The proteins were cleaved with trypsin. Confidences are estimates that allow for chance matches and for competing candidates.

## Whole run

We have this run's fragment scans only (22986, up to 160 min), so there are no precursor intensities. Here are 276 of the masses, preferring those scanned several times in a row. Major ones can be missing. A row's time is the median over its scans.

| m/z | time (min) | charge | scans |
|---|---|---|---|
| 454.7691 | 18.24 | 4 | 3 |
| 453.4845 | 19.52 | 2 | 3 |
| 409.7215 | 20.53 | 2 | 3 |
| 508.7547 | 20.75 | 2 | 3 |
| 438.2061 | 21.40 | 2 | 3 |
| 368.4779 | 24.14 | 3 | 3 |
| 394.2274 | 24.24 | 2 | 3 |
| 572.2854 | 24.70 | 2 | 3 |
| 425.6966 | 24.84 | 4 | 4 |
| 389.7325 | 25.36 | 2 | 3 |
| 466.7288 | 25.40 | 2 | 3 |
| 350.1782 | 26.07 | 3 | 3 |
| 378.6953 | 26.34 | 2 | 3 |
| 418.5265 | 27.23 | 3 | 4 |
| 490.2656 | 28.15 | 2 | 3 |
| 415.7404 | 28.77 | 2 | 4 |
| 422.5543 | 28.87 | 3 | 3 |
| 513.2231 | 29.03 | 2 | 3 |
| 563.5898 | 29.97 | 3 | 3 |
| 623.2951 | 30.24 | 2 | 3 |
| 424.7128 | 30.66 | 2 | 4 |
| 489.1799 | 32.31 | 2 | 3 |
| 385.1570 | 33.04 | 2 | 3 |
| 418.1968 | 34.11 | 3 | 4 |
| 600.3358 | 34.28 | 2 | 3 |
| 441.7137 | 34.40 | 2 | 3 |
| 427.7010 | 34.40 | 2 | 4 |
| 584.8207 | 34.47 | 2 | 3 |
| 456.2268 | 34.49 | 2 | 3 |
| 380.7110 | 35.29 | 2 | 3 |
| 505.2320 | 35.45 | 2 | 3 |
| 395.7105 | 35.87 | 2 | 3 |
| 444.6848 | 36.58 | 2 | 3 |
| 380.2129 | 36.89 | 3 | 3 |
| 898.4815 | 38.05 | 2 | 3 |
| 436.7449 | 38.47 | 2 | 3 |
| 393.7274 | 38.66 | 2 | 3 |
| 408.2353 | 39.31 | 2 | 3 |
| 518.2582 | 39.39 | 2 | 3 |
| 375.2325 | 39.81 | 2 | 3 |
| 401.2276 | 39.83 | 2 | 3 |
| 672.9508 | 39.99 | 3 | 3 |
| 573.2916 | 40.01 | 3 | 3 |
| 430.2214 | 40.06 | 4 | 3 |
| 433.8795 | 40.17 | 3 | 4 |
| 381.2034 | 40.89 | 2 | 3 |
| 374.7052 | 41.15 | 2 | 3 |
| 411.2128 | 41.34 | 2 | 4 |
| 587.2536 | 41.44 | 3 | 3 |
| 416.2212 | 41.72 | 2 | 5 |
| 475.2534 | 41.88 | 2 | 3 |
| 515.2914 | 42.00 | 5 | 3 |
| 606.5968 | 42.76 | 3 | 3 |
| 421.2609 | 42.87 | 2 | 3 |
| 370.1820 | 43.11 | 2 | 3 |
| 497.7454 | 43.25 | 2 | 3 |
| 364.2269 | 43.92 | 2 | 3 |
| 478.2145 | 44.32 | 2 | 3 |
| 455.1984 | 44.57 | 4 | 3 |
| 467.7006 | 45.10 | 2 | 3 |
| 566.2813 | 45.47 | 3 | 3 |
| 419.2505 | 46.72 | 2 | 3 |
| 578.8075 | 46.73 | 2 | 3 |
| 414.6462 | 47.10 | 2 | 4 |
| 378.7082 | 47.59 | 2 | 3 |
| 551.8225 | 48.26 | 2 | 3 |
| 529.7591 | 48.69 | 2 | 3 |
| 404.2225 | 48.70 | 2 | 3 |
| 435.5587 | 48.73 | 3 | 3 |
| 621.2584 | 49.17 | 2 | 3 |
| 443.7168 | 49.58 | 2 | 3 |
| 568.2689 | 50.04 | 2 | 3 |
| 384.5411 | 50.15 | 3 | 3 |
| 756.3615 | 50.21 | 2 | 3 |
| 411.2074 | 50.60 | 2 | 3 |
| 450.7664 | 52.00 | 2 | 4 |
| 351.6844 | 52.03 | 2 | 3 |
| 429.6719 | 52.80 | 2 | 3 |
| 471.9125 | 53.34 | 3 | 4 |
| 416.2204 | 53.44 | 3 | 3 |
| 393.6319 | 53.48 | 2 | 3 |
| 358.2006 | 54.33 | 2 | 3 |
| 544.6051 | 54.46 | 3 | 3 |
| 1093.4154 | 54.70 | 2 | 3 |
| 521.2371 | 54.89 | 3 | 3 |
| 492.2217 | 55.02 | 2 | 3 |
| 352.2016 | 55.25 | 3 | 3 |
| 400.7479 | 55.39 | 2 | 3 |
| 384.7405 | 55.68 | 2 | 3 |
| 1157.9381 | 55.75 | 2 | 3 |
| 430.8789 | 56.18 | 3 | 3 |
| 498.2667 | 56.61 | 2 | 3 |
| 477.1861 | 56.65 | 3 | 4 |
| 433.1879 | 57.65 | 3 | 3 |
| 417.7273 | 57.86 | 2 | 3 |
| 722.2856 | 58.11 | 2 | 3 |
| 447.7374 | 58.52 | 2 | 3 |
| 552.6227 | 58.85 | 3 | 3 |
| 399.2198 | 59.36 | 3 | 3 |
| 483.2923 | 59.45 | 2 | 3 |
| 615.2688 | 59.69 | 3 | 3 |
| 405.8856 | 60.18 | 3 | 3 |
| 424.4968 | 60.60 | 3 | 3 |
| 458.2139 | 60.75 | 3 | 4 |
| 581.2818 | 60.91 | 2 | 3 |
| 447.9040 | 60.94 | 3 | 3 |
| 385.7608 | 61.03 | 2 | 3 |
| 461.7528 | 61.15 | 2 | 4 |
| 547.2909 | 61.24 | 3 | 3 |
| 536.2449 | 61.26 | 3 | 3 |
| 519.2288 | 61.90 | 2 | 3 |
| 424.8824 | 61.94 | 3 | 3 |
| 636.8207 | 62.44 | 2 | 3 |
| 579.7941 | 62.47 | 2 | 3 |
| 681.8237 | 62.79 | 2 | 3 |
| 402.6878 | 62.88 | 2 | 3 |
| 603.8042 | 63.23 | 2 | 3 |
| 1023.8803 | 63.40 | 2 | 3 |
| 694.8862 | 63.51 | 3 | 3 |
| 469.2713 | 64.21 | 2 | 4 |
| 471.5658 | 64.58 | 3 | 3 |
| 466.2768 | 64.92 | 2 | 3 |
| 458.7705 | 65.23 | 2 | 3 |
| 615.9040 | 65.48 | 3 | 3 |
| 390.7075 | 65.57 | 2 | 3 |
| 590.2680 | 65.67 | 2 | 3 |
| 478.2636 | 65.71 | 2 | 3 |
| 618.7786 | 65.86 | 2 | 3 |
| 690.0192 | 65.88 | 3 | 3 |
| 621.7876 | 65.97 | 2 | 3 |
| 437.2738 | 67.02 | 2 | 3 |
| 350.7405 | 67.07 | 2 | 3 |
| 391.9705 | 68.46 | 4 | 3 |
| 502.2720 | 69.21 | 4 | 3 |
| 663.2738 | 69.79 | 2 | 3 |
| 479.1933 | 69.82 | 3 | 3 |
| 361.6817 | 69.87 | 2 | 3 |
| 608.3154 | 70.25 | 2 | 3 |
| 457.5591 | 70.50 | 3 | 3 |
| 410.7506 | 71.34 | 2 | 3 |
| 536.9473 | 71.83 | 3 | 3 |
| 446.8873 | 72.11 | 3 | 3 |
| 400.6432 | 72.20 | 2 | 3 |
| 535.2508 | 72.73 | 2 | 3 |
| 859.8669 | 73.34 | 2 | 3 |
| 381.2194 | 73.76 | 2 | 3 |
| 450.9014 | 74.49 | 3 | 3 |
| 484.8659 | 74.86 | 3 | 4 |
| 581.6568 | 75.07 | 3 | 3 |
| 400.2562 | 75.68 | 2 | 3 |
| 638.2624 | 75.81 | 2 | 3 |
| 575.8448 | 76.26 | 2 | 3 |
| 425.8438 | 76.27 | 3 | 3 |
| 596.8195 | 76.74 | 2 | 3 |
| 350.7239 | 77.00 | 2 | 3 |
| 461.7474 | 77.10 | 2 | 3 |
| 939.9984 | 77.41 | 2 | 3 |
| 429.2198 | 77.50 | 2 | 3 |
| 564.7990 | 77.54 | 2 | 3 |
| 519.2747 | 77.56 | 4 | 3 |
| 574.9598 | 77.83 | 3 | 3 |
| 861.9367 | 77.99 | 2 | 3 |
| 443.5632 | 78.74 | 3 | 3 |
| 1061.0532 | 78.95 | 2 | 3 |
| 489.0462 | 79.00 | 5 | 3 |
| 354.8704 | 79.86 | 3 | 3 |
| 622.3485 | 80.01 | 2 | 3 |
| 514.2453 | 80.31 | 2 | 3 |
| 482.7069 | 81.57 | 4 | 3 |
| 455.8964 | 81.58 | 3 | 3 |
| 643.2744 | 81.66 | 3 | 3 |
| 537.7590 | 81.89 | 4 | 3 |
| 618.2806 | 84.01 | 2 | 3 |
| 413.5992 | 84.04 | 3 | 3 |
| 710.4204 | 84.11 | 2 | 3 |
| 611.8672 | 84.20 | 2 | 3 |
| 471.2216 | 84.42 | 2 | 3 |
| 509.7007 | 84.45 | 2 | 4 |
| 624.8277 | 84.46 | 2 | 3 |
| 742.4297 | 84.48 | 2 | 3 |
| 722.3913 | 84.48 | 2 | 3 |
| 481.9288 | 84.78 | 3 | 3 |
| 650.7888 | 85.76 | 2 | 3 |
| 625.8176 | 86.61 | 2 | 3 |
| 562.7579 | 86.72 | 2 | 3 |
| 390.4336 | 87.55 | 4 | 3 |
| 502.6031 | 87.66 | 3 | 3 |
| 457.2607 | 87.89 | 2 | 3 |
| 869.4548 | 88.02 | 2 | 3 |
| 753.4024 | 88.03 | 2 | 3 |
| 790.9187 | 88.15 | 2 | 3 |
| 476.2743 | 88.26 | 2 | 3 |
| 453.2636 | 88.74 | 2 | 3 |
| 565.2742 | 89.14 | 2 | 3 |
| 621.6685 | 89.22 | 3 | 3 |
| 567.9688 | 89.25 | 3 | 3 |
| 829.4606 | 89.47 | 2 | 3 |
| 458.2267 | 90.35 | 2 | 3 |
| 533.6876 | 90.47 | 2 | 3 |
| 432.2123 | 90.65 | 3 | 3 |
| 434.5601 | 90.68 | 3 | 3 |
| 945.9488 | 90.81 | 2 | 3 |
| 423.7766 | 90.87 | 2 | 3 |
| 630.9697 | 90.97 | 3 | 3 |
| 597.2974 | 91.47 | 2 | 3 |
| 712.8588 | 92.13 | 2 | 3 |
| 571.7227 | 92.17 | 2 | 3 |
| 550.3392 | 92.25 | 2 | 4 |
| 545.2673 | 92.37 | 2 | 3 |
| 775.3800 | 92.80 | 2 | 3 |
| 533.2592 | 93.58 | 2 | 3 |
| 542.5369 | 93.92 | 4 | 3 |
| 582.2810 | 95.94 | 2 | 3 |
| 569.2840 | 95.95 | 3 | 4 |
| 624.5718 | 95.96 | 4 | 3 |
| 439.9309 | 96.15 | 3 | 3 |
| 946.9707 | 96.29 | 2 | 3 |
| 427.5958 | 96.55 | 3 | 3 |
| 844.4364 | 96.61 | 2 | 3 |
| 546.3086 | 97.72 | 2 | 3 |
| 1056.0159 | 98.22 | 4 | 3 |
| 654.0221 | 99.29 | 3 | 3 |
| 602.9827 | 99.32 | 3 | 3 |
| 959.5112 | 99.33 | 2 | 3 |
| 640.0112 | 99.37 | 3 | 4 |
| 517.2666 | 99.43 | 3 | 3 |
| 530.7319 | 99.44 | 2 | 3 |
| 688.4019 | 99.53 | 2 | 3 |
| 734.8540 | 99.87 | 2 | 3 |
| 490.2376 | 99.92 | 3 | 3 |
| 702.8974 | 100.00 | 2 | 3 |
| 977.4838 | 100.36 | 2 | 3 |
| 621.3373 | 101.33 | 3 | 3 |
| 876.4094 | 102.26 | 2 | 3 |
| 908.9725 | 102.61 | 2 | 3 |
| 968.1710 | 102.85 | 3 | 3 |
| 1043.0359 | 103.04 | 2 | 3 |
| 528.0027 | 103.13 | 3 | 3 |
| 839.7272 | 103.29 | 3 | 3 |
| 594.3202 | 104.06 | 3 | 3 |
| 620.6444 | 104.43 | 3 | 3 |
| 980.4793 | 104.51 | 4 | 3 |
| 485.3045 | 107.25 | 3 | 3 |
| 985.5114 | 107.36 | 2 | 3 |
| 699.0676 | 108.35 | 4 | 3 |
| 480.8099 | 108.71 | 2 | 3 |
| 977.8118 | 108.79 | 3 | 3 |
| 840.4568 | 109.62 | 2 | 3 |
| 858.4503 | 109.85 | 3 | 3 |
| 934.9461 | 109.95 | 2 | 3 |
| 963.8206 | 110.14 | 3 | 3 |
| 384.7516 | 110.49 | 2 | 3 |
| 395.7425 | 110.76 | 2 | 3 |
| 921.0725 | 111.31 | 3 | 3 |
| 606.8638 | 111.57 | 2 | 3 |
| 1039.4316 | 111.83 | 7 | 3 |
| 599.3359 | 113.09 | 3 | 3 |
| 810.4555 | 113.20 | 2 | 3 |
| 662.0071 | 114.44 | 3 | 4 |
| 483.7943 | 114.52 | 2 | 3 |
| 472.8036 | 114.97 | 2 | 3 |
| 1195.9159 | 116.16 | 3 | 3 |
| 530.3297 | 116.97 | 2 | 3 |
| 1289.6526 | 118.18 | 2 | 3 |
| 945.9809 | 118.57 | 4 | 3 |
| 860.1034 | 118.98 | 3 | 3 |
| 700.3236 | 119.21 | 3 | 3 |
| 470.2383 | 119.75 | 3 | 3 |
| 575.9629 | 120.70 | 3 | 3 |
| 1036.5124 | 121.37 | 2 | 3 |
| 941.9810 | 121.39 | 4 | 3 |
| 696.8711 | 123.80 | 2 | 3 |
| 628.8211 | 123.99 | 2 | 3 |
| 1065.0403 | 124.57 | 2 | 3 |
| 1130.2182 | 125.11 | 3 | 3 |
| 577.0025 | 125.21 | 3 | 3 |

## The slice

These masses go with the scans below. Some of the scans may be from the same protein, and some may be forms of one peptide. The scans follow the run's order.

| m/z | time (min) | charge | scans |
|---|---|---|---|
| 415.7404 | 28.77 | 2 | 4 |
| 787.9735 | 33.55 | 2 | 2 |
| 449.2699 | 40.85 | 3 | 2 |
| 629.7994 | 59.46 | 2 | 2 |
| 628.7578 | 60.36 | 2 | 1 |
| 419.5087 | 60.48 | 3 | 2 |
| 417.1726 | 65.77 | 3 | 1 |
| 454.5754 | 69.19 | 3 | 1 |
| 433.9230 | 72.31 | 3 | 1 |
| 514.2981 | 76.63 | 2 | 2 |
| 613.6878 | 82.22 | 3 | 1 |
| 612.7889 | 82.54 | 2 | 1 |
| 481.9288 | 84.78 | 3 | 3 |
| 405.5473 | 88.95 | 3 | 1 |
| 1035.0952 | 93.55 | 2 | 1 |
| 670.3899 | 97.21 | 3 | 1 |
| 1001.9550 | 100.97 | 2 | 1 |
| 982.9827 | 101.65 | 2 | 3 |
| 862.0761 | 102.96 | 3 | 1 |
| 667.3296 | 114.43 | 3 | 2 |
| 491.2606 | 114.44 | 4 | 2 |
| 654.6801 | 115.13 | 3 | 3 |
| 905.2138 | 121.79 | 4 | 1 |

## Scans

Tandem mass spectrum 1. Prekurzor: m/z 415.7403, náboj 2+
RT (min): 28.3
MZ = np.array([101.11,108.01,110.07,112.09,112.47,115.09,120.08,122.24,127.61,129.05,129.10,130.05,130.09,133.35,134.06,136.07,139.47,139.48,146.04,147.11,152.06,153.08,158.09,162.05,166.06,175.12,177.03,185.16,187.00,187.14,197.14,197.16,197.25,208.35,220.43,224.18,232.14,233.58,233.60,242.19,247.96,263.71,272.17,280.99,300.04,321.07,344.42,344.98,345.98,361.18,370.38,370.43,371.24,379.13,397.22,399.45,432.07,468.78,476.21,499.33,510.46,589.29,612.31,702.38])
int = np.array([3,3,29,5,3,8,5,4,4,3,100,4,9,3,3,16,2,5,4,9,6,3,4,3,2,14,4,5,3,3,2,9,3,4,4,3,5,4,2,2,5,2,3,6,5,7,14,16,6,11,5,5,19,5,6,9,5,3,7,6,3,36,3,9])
Candidate peptides:
- KLLDEGR | very high, 99%
From: Elongation factor Tu 1 (tufA, P0CE47, Escherichia coli)
Annotated peaks:
101.11: a1
112.09: immonium R-17
158.09: y1-17
175.12: y1
224.18: b2-18
232.14: y2
242.19: b2
361.18: y3
476.21: y4
589.29: y5
702.38: y6

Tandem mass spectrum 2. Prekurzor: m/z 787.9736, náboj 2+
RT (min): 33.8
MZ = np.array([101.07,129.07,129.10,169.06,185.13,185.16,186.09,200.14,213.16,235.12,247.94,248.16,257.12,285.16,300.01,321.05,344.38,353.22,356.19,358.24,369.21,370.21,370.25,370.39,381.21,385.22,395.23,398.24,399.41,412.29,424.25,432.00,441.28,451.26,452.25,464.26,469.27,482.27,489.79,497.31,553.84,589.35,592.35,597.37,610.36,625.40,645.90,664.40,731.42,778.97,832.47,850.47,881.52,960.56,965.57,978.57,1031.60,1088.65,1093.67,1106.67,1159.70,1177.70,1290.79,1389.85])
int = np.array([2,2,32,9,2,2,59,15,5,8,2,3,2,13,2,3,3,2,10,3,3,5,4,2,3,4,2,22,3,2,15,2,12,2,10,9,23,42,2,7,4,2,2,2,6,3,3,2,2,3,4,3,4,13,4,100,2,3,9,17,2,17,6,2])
Candidate peptides:
- GQVLAKPGTIKPHTK | very high, 99%
From: Elongation factor Tu 1 (tufA, P0CE47, Escherichia coli)
Annotated peaks:
101.07: immonium Q
129.10: y1-18
169.06: b2-17
185.13: LA internal
185.16: VL-28 internal
186.09: b2
200.14: AK internal
213.16: VL internal
235.12: PH internal
248.16: y2
285.16: b3
369.21: PGTI internal
370.25: a4
381.21: b4-17
385.22: y3
398.24: b4
412.29: VLAK internal
441.28: a5
451.26: b5-18
452.25: b5-17
464.26: y4-18
469.27: b5
482.27: y4
489.79: y9^2
497.31: PGTIK internal
553.84: y10^2
589.35: y11^2
592.35: y5-18
597.37: b6
610.36: y5
645.90: y12^2
664.40: b13^2
778.97: prec-18^2
881.52: y8
960.56: y9-18
965.57: b10
978.57: y9
1088.65: y10-18
1093.67: b11
1106.67: y10
1177.70: y11
1290.79: y12
1389.85: y13

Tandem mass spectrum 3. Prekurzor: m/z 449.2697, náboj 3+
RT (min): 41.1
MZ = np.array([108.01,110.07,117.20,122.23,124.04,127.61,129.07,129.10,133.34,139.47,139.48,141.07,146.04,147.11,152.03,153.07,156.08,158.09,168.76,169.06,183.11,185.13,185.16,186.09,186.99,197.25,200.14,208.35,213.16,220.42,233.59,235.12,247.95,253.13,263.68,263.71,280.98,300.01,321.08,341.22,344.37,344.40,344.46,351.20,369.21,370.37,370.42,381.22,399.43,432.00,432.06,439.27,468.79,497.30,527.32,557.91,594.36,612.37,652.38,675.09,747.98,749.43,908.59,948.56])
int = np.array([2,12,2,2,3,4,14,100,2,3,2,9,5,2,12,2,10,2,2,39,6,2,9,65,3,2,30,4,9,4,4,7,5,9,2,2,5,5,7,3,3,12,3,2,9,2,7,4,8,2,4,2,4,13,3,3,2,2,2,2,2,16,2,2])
Against scan 2, the neutral mass is about 229.15 Da lighter. The peaks in common include scan 2's b2. Shifted by that mass: scan 2's y3 to 156.08 (y1 here), y4 to 253.13 (y2 here), y5 to 381.22 (y3 here), y8 to 652.38 (y6 here), y9 to 749.43 (y7 here).
Candidate peptides:
- GQVLAKPGTIKPH | very high, 99%
From: Elongation factor Tu 1 (tufA, P0CE47, Escherichia coli)
Annotated peaks:
110.07: immonium H
156.08: y1
158.09: a2
169.06: b2-17
186.09: b2
235.12: y2-18
253.13: y2
369.21: PGTI internal
381.22: y3
439.27: y8^2
497.30: PGTIK internal
594.36: PGTIKP internal
652.38: y6
749.43: y7
948.56: y9

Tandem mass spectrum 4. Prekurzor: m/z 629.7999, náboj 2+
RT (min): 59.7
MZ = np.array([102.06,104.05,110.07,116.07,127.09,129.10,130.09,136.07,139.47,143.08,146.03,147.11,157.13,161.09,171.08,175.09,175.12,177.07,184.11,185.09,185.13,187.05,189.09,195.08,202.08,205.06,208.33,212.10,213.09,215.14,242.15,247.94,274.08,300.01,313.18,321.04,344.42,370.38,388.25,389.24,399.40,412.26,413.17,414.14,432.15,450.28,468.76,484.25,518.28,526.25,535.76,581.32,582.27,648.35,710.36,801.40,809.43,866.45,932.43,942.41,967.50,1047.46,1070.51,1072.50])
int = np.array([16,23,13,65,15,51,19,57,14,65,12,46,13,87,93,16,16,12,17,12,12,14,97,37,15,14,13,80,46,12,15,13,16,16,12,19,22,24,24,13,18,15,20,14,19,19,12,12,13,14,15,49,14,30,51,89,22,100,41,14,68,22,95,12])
Candidate peptides:
- STCTGVEMFRK | very high, 99%
From: Elongation factor Tu 1 (tufA, P0CE47, Escherichia coli)
Annotated peaks:
102.06: immonium E
104.05: immonium M
129.10: y1-18
130.09: y1-17
147.11: y1
161.09: a2
171.08: b2-18
177.07: TC-28 internal
187.05: TC-18 internal
189.09: b2
205.06: TC internal
274.08: b3-18
432.15: b5-18
450.28: y3
484.25: y8^2
535.76: y9^2
581.32: y4
710.36: y5
809.43: y6
866.45: y7
967.50: y8
1070.51: y9
Further peaks fit a co-eluting peptide: NPDMPADELEK, charge 2, m/z 629.78; its peaks: b2 212.10, y3 389.24, y4 518.28, y7 801.40, y8 932.43, y9 1047.46

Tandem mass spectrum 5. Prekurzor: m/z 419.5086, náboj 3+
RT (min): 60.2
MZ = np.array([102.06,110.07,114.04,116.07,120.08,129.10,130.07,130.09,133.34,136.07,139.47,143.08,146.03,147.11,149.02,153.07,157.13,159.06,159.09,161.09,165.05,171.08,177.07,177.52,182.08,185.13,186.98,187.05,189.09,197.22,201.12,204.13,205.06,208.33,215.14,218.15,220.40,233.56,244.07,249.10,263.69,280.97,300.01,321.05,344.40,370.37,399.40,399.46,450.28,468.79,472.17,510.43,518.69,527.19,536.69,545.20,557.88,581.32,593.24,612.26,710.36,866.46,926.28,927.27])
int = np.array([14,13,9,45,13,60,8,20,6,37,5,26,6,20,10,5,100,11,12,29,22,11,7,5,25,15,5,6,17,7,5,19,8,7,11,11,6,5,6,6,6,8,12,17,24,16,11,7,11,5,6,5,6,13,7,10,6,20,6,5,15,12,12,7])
Candidate peptides:
- ALEGDAEWEAK with a calcium ion in place of two protons (+37.947 Da); the site is not settled | moderate, 75%
From: Elongation factor Tu 1 (tufA, P0CE47, Escherichia coli), if the peptide is right
Annotated peaks:
102.06: immonium E
129.10: y1-18
130.09: y1-17
147.11: y1
157.13: a2
159.09: immonium W
185.13: b2
201.12: y2-17
218.15: y2
472.17: y8^2
536.69: y9^2
593.24: y10^2

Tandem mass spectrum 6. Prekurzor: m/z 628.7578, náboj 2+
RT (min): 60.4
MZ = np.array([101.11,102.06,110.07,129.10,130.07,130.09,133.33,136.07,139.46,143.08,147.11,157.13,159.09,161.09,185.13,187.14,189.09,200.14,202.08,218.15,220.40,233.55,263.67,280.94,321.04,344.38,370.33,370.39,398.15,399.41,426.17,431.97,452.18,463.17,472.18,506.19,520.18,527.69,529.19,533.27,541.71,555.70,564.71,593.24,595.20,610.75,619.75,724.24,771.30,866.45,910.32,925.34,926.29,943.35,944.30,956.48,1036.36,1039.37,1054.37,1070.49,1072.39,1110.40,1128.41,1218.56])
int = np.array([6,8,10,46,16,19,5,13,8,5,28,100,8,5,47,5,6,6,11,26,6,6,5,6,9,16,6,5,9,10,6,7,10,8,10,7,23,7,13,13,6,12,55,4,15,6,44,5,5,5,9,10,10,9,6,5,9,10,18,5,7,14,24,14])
Candidate peptides:
- ALEGDAEWEAK with a calcium ion in place of two protons (+37.947 Da) (unlocalised) | high, 90%
From: Elongation factor Tu 1 (tufA, P0CE47, Escherichia coli)
Annotated peaks:
101.11: immonium K
102.06: immonium E
129.10: y1-18
130.09: y1-17
147.11: y1
157.13: a2
159.09: immonium W
185.13: b2
200.14: y2-18
218.15: y2
463.17: y8-18^2
472.18: y8^2
527.69: y9-18^2
533.27: y4
593.24: y10^2
595.20: b6
619.75: prec-18^2
724.24: b7
910.32: b8
925.34: y8-18
943.35: y8
1039.37: b9
1054.37: y9-18
1072.39: y9
1110.40: b10

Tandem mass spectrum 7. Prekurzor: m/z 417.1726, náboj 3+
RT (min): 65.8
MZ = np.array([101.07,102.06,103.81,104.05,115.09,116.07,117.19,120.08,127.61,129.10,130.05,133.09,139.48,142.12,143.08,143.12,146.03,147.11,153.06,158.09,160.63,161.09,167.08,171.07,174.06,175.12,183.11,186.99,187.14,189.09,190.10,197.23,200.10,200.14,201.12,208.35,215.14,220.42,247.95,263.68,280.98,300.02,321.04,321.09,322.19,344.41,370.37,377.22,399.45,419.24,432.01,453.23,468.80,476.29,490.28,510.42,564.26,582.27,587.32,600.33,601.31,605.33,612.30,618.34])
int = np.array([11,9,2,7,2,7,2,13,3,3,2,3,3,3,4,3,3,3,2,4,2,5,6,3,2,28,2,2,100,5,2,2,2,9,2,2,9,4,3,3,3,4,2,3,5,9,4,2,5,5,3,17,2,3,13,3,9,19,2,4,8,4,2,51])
Candidate peptides:
- STC[Cysteinyl]TGVEMFR | high, 85%
From: Elongation factor Tu 1 (tufA, P0CE47, Escherichia coli)
Annotated peaks:
102.06: immonium E
104.05: immonium M
120.08: immonium F
158.09: y1-17
161.09: a2
171.07: b2-18
175.12: y1
189.09: b2
322.19: y2
453.23: y3
564.26: y4-18
582.27: y4

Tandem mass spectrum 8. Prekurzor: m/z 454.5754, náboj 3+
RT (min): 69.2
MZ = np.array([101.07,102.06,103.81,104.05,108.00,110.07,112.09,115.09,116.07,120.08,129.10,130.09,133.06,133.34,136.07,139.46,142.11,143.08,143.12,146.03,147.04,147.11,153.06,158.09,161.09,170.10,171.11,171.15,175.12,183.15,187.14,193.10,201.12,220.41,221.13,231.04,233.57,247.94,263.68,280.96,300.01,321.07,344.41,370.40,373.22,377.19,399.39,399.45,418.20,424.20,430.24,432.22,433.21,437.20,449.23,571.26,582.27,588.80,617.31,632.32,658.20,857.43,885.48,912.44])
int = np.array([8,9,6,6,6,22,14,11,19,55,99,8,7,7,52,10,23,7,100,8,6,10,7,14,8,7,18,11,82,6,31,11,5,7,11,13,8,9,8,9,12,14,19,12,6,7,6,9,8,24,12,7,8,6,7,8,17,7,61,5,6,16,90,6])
Candidate peptides:
- KGYRPQFYFR | very high, 99%
From: Elongation factor Tu 1 (tufA, P0CE47, Escherichia coli)
Annotated peaks:
101.07: immonium Q
112.09: immonium R-17
120.08: immonium F
136.07: immonium Y
158.09: y1-17
175.12: y1
377.19: GYR internal
588.80: y8^2
617.31: y9^2
632.32: y4
857.43: y6

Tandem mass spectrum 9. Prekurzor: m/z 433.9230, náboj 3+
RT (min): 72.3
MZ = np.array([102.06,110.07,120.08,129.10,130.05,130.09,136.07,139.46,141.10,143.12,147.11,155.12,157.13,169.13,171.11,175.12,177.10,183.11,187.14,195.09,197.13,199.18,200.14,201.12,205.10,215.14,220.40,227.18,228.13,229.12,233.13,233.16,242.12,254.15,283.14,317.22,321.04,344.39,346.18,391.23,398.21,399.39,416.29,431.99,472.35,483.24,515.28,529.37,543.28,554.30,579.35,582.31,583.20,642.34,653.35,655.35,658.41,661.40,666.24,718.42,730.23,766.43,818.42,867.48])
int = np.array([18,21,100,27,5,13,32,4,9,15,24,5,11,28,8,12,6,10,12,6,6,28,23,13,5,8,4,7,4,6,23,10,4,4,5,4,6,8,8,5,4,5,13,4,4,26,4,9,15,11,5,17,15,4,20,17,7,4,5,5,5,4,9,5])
Candidate peptides:
- KVGEEVEIVGIK | high, 90%
From: Elongation factor Tu 1 (tufA, P0CE47, Escherichia coli)
Annotated peaks:
102.06: immonium E
129.10: y1-18
130.09: y1-17
147.11: y1
317.22: y3
416.29: y4
515.28: a5
529.37: y5
543.28: b5
642.34: b6
658.41: y6

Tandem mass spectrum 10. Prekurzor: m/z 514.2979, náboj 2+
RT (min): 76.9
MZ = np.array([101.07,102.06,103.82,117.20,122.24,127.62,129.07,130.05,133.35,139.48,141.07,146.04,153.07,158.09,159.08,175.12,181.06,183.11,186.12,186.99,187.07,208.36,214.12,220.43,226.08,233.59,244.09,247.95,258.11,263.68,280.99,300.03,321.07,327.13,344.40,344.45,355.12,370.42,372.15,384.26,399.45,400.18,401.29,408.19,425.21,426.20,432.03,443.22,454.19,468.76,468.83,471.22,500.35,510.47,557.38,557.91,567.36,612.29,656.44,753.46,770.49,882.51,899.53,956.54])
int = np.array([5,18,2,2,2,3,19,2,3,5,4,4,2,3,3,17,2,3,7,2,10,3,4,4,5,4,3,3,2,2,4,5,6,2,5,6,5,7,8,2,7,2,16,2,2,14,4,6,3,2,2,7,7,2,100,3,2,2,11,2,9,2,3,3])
Candidate peptides:
- AGENVGVLLR | very high, 99%
From: Elongation factor Tu 1 (tufA, P0CE47, Escherichia coli)
Annotated peaks:
101.07: a2
102.06: immonium E
129.07: b2
158.09: y1-17
159.08: GE-28 internal
175.12: y1
186.12: NV-28 internal
187.07: GE internal
214.12: NV internal
226.08: EN-18 internal
244.09: EN internal
258.11: b3
355.12: b4-17
372.15: b4
384.26: y3-17
400.18: GENV internal
401.29: y3
443.22: a5
454.19: b5-17
471.22: b5
500.35: y4
557.38: y5
656.44: y6
753.46: y7-17
770.49: y7
882.51: y8-17
899.53: y8
956.54: y9

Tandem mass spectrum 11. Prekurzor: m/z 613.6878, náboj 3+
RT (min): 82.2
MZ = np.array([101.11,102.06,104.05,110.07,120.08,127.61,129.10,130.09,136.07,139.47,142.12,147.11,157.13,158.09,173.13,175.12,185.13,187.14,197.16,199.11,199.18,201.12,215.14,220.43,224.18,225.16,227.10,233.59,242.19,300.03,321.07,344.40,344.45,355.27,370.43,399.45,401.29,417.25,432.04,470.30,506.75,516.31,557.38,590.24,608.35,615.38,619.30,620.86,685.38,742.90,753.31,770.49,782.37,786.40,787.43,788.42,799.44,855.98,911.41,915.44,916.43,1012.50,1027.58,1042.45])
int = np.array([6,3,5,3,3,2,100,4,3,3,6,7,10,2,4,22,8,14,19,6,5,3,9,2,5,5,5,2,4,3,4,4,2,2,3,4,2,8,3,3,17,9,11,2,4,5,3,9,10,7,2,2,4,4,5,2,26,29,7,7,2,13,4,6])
Against scan 10, this peptide measures about 811.46 Da heavier. The peaks in common include that scan's y1, y3, y5 and y7.
Candidate peptides:
- KLLDEGRAGENVGVLLR | very high, 99%
From: Elongation factor Tu 1 (tufA, P0CE47, Escherichia coli)
Annotated peaks:
101.11: a1
102.06: immonium E
158.09: y1-17
175.12: y1
224.18: b2-18
225.16: b2-17
242.19: b2
355.27: b3
401.29: y3
470.30: b4
557.38: y5
620.86: y12^2
685.38: y13^2
742.90: y14^2
770.49: y7
799.44: y15^2
855.98: y16^2
1027.58: y10

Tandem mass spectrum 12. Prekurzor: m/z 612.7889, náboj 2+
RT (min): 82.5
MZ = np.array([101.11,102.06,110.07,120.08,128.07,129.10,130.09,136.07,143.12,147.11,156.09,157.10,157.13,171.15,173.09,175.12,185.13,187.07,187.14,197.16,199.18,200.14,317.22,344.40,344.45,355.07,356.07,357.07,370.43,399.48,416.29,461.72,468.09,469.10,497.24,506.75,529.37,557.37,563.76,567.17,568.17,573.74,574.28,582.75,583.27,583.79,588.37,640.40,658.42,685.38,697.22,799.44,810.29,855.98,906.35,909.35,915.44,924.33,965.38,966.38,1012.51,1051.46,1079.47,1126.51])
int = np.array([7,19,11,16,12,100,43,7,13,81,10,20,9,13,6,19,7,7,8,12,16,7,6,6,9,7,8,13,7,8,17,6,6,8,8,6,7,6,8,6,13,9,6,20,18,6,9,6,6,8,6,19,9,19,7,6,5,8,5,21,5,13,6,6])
Relative to scan 9, the neutral mass is about 75.18 Da lighter. Shared peaks include that scan's y1, y3, y4, y5 and y6. Moved by the same mass: that scan's b5 to 468.09 (b4 here), b6 to 567.17 (b5 here).
Candidate peptides:
- VGEEVEIVGIK plus an iron(III) ion in place of three protons (+52.911 Da), site not determined | high, 90%
From: Elongation factor Tu 1 (tufA, P0CE47, Escherichia coli)
Annotated peaks:
101.11: immonium K
102.06: immonium E
129.10: a2
130.09: y1-17
147.11: y1
157.10: b2
317.22: y3
416.29: y4
468.09: b4
529.37: y5
567.17: b5
640.40: y6-18
658.42: y6
965.38: b9
1051.46: y9-17

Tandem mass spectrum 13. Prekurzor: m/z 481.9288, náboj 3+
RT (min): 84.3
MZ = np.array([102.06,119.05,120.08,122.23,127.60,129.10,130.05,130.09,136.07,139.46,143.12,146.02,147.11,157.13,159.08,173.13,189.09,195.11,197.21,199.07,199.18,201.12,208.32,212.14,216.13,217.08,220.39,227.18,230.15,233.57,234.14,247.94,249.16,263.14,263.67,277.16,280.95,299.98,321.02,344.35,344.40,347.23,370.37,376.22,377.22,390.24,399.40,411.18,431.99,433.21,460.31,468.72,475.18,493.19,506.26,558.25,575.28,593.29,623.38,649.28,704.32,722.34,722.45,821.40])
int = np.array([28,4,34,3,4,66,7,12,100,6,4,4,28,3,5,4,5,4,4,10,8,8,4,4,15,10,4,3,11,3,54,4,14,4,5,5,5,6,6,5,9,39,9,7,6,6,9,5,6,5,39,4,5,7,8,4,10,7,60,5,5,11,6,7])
Candidate peptides:
- TKFESEVYILSK | very high, 99%
From: Elongation factor Tu 1 (tufA, P0CE47, Escherichia coli)
Annotated peaks:
102.06: immonium E
120.08: immonium F
129.10: y1-18
130.09: y1-17
136.07: immonium Y
147.11: y1
173.13: LS-28 internal
189.09: ES-28 internal
199.07: ES-18 internal
199.18: IL-28 internal
201.12: LS internal
212.14: b2-18
216.13: y2-18
217.08: ES internal
227.18: IL internal
230.15: b2
234.14: y2
249.16: YI-28 internal
263.14: VY internal
277.16: YI internal
347.23: y3
376.22: VYI internal
377.22: b3
390.24: YIL internal
460.31: y4
493.19: FESE internal
506.26: b4
575.28: b5-18
593.29: b5
623.38: y5
704.32: b6-18
722.34: b6
722.45: y6
821.40: b7

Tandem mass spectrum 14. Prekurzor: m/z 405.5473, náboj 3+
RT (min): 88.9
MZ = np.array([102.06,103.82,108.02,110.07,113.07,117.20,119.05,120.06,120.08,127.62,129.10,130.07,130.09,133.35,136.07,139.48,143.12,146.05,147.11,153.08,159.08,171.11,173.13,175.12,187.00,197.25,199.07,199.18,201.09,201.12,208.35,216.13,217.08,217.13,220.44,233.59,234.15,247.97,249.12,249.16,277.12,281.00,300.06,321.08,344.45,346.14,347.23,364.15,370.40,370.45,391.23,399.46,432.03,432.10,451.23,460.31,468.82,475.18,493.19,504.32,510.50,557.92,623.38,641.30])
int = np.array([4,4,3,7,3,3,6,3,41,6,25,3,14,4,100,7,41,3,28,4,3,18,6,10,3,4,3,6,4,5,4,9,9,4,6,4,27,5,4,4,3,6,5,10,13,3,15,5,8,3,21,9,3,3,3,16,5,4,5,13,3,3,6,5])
Compared with scan 13, the neutral mass is about 229.14 Da lighter. Shared peaks include that scan's y1, y2, y3, y4 and y5. Shifted by that mass: scan 13's b4 to 277.12 (b2 here), b5 to 364.15 (b3 here), b6 to 493.19 (b4 here).
Candidate peptides:
- FESEVYILSK | very high, 99%
From: Elongation factor Tu 1 (tufA, P0CE47, Escherichia coli)
Annotated peaks:
102.06: immonium E
120.08: immonium F
129.10: y1-18
130.09: y1-17
136.07: immonium Y
147.11: y1
173.13: LS-28 internal
199.07: ES-18 internal
201.12: LS internal
216.13: y2-18
217.08: ES internal
234.15: y2
249.12: a2
277.12: b2
346.14: b3-18
347.23: y3
364.15: b3
460.31: y4
475.18: b4-18
493.19: b4
623.38: y5

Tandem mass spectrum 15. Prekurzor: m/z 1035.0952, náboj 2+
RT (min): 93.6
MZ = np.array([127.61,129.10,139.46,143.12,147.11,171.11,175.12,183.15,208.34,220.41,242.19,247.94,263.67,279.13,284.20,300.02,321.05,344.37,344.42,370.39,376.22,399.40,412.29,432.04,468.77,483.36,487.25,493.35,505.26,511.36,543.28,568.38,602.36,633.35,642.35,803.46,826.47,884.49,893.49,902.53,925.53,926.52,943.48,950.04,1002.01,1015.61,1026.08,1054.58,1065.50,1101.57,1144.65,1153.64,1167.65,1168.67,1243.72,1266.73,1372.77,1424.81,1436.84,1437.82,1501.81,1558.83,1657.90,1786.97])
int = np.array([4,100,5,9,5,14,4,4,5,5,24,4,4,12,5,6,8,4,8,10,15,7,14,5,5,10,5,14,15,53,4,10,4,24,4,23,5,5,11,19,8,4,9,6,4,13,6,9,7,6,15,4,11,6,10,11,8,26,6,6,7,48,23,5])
Candidate peptides:
- GIIKVGEEVEIVGIKETQK | very high, 99%
From: Elongation factor Tu 1 (tufA, P0CE47, Escherichia coli)
Annotated peaks:
129.10: y1-18
143.12: a2
147.11: y1
171.11: b2
242.19: IK internal
284.20: b3
376.22: y3
412.29: b4
483.36: a5
487.25: y4-18
493.35: b5-18
505.26: y4
511.36: b5
568.38: b6
633.35: y5
803.46: y7
826.47: b8
884.49: y16-18^2
893.49: y16^2
902.53: y8
925.53: b9
950.04: y17^2
1015.61: y9
1026.08: prec-18^2
1054.58: b10
1144.65: y10
1167.65: b11
1243.72: y11
1266.73: b12
1372.77: y12
1436.84: b14
1501.81: y13
1558.83: y14
1657.90: y15

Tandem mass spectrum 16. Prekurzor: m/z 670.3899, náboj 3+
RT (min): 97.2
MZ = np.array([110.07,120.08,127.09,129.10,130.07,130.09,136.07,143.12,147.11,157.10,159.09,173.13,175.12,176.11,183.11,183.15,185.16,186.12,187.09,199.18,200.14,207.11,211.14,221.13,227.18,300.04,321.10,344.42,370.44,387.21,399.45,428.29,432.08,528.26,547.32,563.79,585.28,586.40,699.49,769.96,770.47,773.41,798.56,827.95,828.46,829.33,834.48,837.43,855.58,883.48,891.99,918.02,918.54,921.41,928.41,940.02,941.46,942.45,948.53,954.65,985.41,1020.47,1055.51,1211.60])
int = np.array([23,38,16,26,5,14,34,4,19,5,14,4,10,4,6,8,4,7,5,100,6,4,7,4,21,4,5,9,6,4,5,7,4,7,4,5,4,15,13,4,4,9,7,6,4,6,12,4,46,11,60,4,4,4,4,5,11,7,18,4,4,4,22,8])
Candidate peptides:
- LLDEGRAGENVGVLLRGIK | very high, 99%
From: Elongation factor Tu 1 (tufA, P0CE47, Escherichia coli)
Annotated peaks:
129.10: y1-18
130.09: y1-17
147.11: y1
157.10: VG internal
199.18: a2
227.18: b2
428.29: y8^2
586.40: y5
699.49: y6
769.96: y15^2
798.56: y7
834.48: y16^2
855.58: y8
883.48: y17-17^2
891.99: y17^2
940.02: y18-17^2
941.46: b9
948.53: y18^2
954.65: y9
1055.51: b10
1211.60: b12

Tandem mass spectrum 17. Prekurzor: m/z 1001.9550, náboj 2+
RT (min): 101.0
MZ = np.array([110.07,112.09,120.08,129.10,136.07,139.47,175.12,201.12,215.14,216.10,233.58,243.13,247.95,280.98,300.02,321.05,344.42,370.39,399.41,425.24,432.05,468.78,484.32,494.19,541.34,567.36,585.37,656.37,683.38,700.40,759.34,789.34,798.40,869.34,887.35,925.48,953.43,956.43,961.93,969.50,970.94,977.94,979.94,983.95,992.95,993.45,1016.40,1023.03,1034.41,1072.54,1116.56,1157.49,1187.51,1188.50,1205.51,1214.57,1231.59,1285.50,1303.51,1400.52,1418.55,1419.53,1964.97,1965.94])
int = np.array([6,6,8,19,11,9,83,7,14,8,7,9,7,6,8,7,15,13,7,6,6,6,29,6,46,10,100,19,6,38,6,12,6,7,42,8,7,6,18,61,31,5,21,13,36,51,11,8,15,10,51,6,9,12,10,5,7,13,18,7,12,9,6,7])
Candidate peptides:
- ELLSQYDFPGDDTPIVR with a calcium ion in place of two protons (+37.947 Da) (unlocalised) | high, 90%
From: Elongation factor Tu 1 (tufA, P0CE47, Escherichia coli)
Annotated peaks:
112.09: immonium R-17
120.08: immonium F
136.07: immonium Y
175.12: y1
201.12: LS internal
215.14: a2
216.10: SQ internal
243.13: b2
425.24: b4-18
484.32: y4
567.36: y5-18
585.37: y5
683.38: y6-17
700.40: y6
798.40: y7-17
869.34: b7-18
887.35: b7
969.50: y9
992.95: prec-18^2
993.45: prec-17^2
1016.40: b8-18
1034.41: b8
1116.56: y10
1188.50: b10
1285.50: b11-18
1303.51: b11
1400.52: b12-18
1418.55: b12

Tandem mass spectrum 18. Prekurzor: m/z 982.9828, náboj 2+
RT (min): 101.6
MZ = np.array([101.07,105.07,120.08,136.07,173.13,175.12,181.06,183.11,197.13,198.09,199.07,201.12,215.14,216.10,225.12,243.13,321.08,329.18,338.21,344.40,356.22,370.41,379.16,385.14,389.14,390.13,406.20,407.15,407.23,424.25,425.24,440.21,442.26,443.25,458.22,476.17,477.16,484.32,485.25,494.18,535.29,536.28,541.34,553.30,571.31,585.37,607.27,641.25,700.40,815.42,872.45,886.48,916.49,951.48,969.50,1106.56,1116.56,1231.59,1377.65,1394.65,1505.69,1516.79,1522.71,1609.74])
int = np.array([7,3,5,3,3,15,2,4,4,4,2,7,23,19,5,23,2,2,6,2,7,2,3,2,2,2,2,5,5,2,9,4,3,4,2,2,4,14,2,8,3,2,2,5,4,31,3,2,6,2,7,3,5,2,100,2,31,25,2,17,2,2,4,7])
Compared with scan 17, this peptide measures about 37.94 Da lighter. The peaks in common include scan 17's b2, y1, y4, y5, y6, y9 and y10.
Candidate peptides:
- ELLSQYDFPGDDTPIVR | very high, 99%
From: Elongation factor Tu 1 (tufA, P0CE47, Escherichia coli)
Annotated peaks:
101.07: immonium Q
120.08: immonium F
136.07: immonium Y
173.13: LS-28 internal
175.12: y1
183.11: LS-18 internal
198.09: SQ-18 internal
201.12: LS internal
215.14: a2
216.10: SQ internal
225.12: b2-18
243.13: b2
329.18: LSQ internal
338.21: b3-18
356.22: b3
379.16: SQY internal
385.14: PGDD internal
407.15: QYD internal
425.24: b4-18
442.26: LLSQ internal
443.25: b4
484.32: y4
485.25: y9^2
494.18: SQYD internal
553.30: b5-18
571.31: b5
585.37: y5
700.40: y6
815.42: y7
872.45: y8
951.48: y9-18
969.50: y9
1116.56: y10
1231.59: y11
1394.65: y12
1505.69: y13-17
1522.71: y13
1609.74: y14

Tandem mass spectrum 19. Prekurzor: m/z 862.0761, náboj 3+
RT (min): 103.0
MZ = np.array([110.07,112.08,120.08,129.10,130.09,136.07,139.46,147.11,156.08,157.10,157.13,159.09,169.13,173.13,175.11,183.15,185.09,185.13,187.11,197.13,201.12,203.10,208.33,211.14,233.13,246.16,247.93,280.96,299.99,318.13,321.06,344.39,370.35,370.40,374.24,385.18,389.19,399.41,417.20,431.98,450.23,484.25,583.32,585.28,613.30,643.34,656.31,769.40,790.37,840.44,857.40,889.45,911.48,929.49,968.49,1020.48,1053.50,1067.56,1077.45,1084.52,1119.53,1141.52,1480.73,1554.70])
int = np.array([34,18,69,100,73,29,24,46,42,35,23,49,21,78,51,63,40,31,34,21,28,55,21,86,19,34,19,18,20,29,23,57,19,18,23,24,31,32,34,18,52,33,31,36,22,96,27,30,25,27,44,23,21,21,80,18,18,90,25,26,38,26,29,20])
Candidate peptides:
- TTDVTGTIELPEGVEMVM[Oxidation]PGDNIK with a sodium ion in place of a proton (+21.982 Da); the site is not settled | low, 40%
From: Elongation factor Tu 1 (tufA, P0CE47, Escherichia coli), if the peptide is right
Annotated peaks:
129.10: y1-18
130.09: y1-17
147.11: y1
175.11: a2
185.09: b2-18
203.10: b2
318.13: b3
374.24: y3
417.20: b4
643.34: y6
790.37: y7
889.45: y8
1020.48: y9
1084.52: y20^2

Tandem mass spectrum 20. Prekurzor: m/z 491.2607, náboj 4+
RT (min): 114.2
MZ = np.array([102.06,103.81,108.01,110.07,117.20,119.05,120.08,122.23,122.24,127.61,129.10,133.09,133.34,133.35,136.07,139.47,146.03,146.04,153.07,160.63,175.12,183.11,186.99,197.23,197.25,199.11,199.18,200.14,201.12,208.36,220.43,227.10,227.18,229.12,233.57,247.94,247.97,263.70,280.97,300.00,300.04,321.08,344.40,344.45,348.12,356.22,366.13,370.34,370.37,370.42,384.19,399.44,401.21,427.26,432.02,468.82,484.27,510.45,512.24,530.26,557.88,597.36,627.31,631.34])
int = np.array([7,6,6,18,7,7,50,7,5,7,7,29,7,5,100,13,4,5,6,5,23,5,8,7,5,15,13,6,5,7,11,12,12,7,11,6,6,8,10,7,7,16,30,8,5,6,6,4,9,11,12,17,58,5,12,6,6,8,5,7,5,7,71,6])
Candidate peptides:
- ILELAGFLDSYIPEPER | high, 90%
From: Elongation factor Tu 1 (tufA, P0CE47, Escherichia coli)
Annotated peaks:
102.06: immonium E
120.08: immonium F
136.07: immonium Y
175.12: y1
199.11: PE-28 internal
199.18: a2
201.12: LD-28 internal
227.10: PE internal
227.18: b2
229.12: LD internal
348.12: DSY-18 internal
356.22: b3
366.13: DSY internal
384.19: y3-17
401.21: y3
427.26: LELA internal
512.24: y4-18
530.26: y4
597.36: b6
627.31: y5

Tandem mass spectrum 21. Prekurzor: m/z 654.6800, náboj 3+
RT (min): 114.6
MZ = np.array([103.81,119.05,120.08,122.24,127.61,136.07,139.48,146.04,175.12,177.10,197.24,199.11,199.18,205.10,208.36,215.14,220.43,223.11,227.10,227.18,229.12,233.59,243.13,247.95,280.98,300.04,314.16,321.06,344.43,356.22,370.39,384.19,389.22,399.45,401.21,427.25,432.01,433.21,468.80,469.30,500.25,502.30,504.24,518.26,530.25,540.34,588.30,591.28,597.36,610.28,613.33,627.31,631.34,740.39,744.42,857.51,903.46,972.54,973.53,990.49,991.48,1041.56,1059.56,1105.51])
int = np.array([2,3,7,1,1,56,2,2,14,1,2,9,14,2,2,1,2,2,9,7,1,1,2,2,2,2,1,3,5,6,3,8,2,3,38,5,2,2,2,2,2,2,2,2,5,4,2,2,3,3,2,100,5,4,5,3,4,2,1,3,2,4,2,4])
The same neutral mass as scan 20, in a different charge state and at about the same time. The peaks in common include that scan's b2, b3, b6, y1, y3, y4 and y5.
Candidate peptides:
- ILELAGFLDSYIPEPER | very high, 99%
From: Elongation factor Tu 1 (tufA, P0CE47, Escherichia coli)
Annotated peaks:
120.08: immonium F
136.07: immonium Y
175.12: y1
177.10: GF-28 internal
199.11: PE-28 internal
199.18: a2
205.10: GF internal
215.14: LE-28 internal
227.10: PE internal
227.18: b2
229.12: LD internal
243.13: LE internal
314.16: y5^2
356.22: b3
384.19: y3-17
389.22: LAGF internal
401.21: y3
427.25: LELA internal
433.21: GFLD internal
469.30: b4
530.25: y4
540.34: b5
597.36: b6
610.28: y5-17
627.31: y5
740.39: y6
744.42: b7
857.51: b8
903.46: y7
972.54: b9
990.49: y8
1041.56: b10-18
1059.56: b10
1105.51: y9

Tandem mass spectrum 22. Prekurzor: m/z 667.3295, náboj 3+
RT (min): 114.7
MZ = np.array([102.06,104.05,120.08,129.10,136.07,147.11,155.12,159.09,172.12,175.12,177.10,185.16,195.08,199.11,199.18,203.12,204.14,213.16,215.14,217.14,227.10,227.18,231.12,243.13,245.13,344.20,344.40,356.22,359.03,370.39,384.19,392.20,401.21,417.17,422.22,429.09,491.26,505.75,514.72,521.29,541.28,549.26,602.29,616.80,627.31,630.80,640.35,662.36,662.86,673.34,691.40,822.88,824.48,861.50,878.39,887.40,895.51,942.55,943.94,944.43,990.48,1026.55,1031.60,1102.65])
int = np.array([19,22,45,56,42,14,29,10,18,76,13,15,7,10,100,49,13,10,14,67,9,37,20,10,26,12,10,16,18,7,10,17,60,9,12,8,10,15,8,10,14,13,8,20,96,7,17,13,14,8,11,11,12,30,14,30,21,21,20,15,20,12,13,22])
Candidate peptides:
- ILELAGFLDSYIPEPER and a calcium ion in place of two protons (+37.947 Da), position not fixed by the fragments | low, 40%
From: Elongation factor Tu 1 (tufA, P0CE47, Escherichia coli), if the peptide is right
Annotated peaks:
102.06: immonium E
120.08: immonium F
136.07: immonium Y
175.12: y1
199.11: PE-28 internal
199.18: a2
215.14: LE-28 internal
227.10: PE internal
227.18: b2
243.13: LE internal
356.22: b3
384.19: y3-17
401.21: y3
627.31: y5
822.88: y14^2
878.39: y15-18^2
887.40: y15^2
943.94: y16^2
990.48: y8

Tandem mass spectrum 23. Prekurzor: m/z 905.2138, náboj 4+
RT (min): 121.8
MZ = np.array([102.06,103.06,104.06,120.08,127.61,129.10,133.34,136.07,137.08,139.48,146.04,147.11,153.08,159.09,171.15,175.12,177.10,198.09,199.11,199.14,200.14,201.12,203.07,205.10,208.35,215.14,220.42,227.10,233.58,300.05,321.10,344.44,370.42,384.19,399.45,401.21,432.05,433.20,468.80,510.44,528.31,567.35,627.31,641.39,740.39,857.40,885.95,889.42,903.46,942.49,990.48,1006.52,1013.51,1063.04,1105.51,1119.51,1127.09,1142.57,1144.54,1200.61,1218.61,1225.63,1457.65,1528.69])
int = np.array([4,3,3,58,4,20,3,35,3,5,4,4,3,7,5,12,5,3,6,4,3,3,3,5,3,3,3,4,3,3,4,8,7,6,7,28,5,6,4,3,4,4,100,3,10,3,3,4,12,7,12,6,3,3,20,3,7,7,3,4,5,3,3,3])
Against scan 21, the neutral mass is about 1655.81 Da heavier. The peaks in common include that scan's y1, y3, y5, y6, y7, y8 and y9.
Candidate peptides:
- GSALKALEGDAEWEAKILELAGFLDSYIPEPER | high, 90%
From: Elongation factor Tu 1 (tufA, P0CE47, Escherichia coli)
Annotated peaks:
120.08: immonium F
136.07: immonium Y
137.08: immonium Y iso1
159.09: immonium W
175.12: y1
198.09: b3-18
199.11: PE-28 internal
205.10: GF internal
227.10: PE internal
384.19: y3-17
401.21: y3
433.20: GFLD internal
528.31: b6
627.31: y5
641.39: b7
740.39: y6
903.46: y7
942.49: b10
990.48: y8
1006.52: b19^2
1105.51: y9
1127.09: b22^2
1142.57: b12
1200.61: b23^2
1218.61: y10

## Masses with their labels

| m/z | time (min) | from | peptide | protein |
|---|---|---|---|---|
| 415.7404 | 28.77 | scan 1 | KLLDEGR | tufA |
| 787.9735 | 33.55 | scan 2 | GQVLAKPGTIKPHTK | tufA |
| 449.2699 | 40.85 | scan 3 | GQVLAKPGTIKPH | tufA |
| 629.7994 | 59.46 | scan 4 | STCTGVEMFRK | tufA |
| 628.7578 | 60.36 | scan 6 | ALEGDAEWEAK with a calcium ion in place of two protons (+37.947 Da) (unlocalised) | tufA |
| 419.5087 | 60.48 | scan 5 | ALEGDAEWEAK + a calcium ion in place of two protons (+37.947 Da) (site open) (uncertain) | tufA, if the peptide is right |
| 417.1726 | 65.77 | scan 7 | STC[Cysteinyl]TGVEMFR | tufA |
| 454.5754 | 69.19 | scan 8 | KGYRPQFYFR | tufA |
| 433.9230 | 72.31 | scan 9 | KVGEEVEIVGIK | tufA |
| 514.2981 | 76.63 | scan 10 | AGENVGVLLR | tufA |
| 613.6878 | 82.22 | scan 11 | KLLDEGRAGENVGVLLR | tufA |
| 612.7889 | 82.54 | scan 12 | VGEEVEIVGIK plus an iron(III) ion in place of three protons (+52.911 Da), site not determined | tufA |
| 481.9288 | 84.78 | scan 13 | TKFESEVYILSK | tufA |
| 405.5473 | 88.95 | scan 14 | FESEVYILSK | tufA |
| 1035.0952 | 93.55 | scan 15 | GIIKVGEEVEIVGIKETQK | tufA |
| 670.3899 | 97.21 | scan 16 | LLDEGRAGENVGVLLRGIK | tufA |
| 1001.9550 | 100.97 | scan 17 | ELLSQYDFPGDDTPIVR, carrying a calcium ion in place of two protons (+37.947 Da) at an undetermined site | tufA |
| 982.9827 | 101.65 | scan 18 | ELLSQYDFPGDDTPIVR | tufA |
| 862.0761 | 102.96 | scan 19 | TTDVTGTIELPEGVEMVM[Oxidation]PGDNIK and a sodium ion in place of a proton (+21.982 Da), position not fixed by the fragments (only a guess) | tufA, if the peptide is right |
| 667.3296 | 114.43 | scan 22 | ILELAGFLDSYIPEPER and a calcium ion in place of two protons (+37.947 Da), position not fixed by the fragments (only a guess) | tufA, if the peptide is right |
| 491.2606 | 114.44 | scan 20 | ILELAGFLDSYIPEPER | tufA |
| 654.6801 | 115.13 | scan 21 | ILELAGFLDSYIPEPER | tufA |
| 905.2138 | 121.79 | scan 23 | GSALKALEGDAEWEAKILELAGFLDSYIPEPER | tufA |

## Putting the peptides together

- Scans 1, 2, 3, 4, 6, 7, 8, 9, 10, 11, 12, 13, 14, 15, 16, 17, 18, 20, 21 and 23: 18 peptides of Elongation factor Tu 1 (tufA, P0CE47, Escherichia coli). These scans cover residues 156-205, 235-283, 290-314 and 325-334 of its 394 residues. Scans 5, 19 and 22 may belong here too.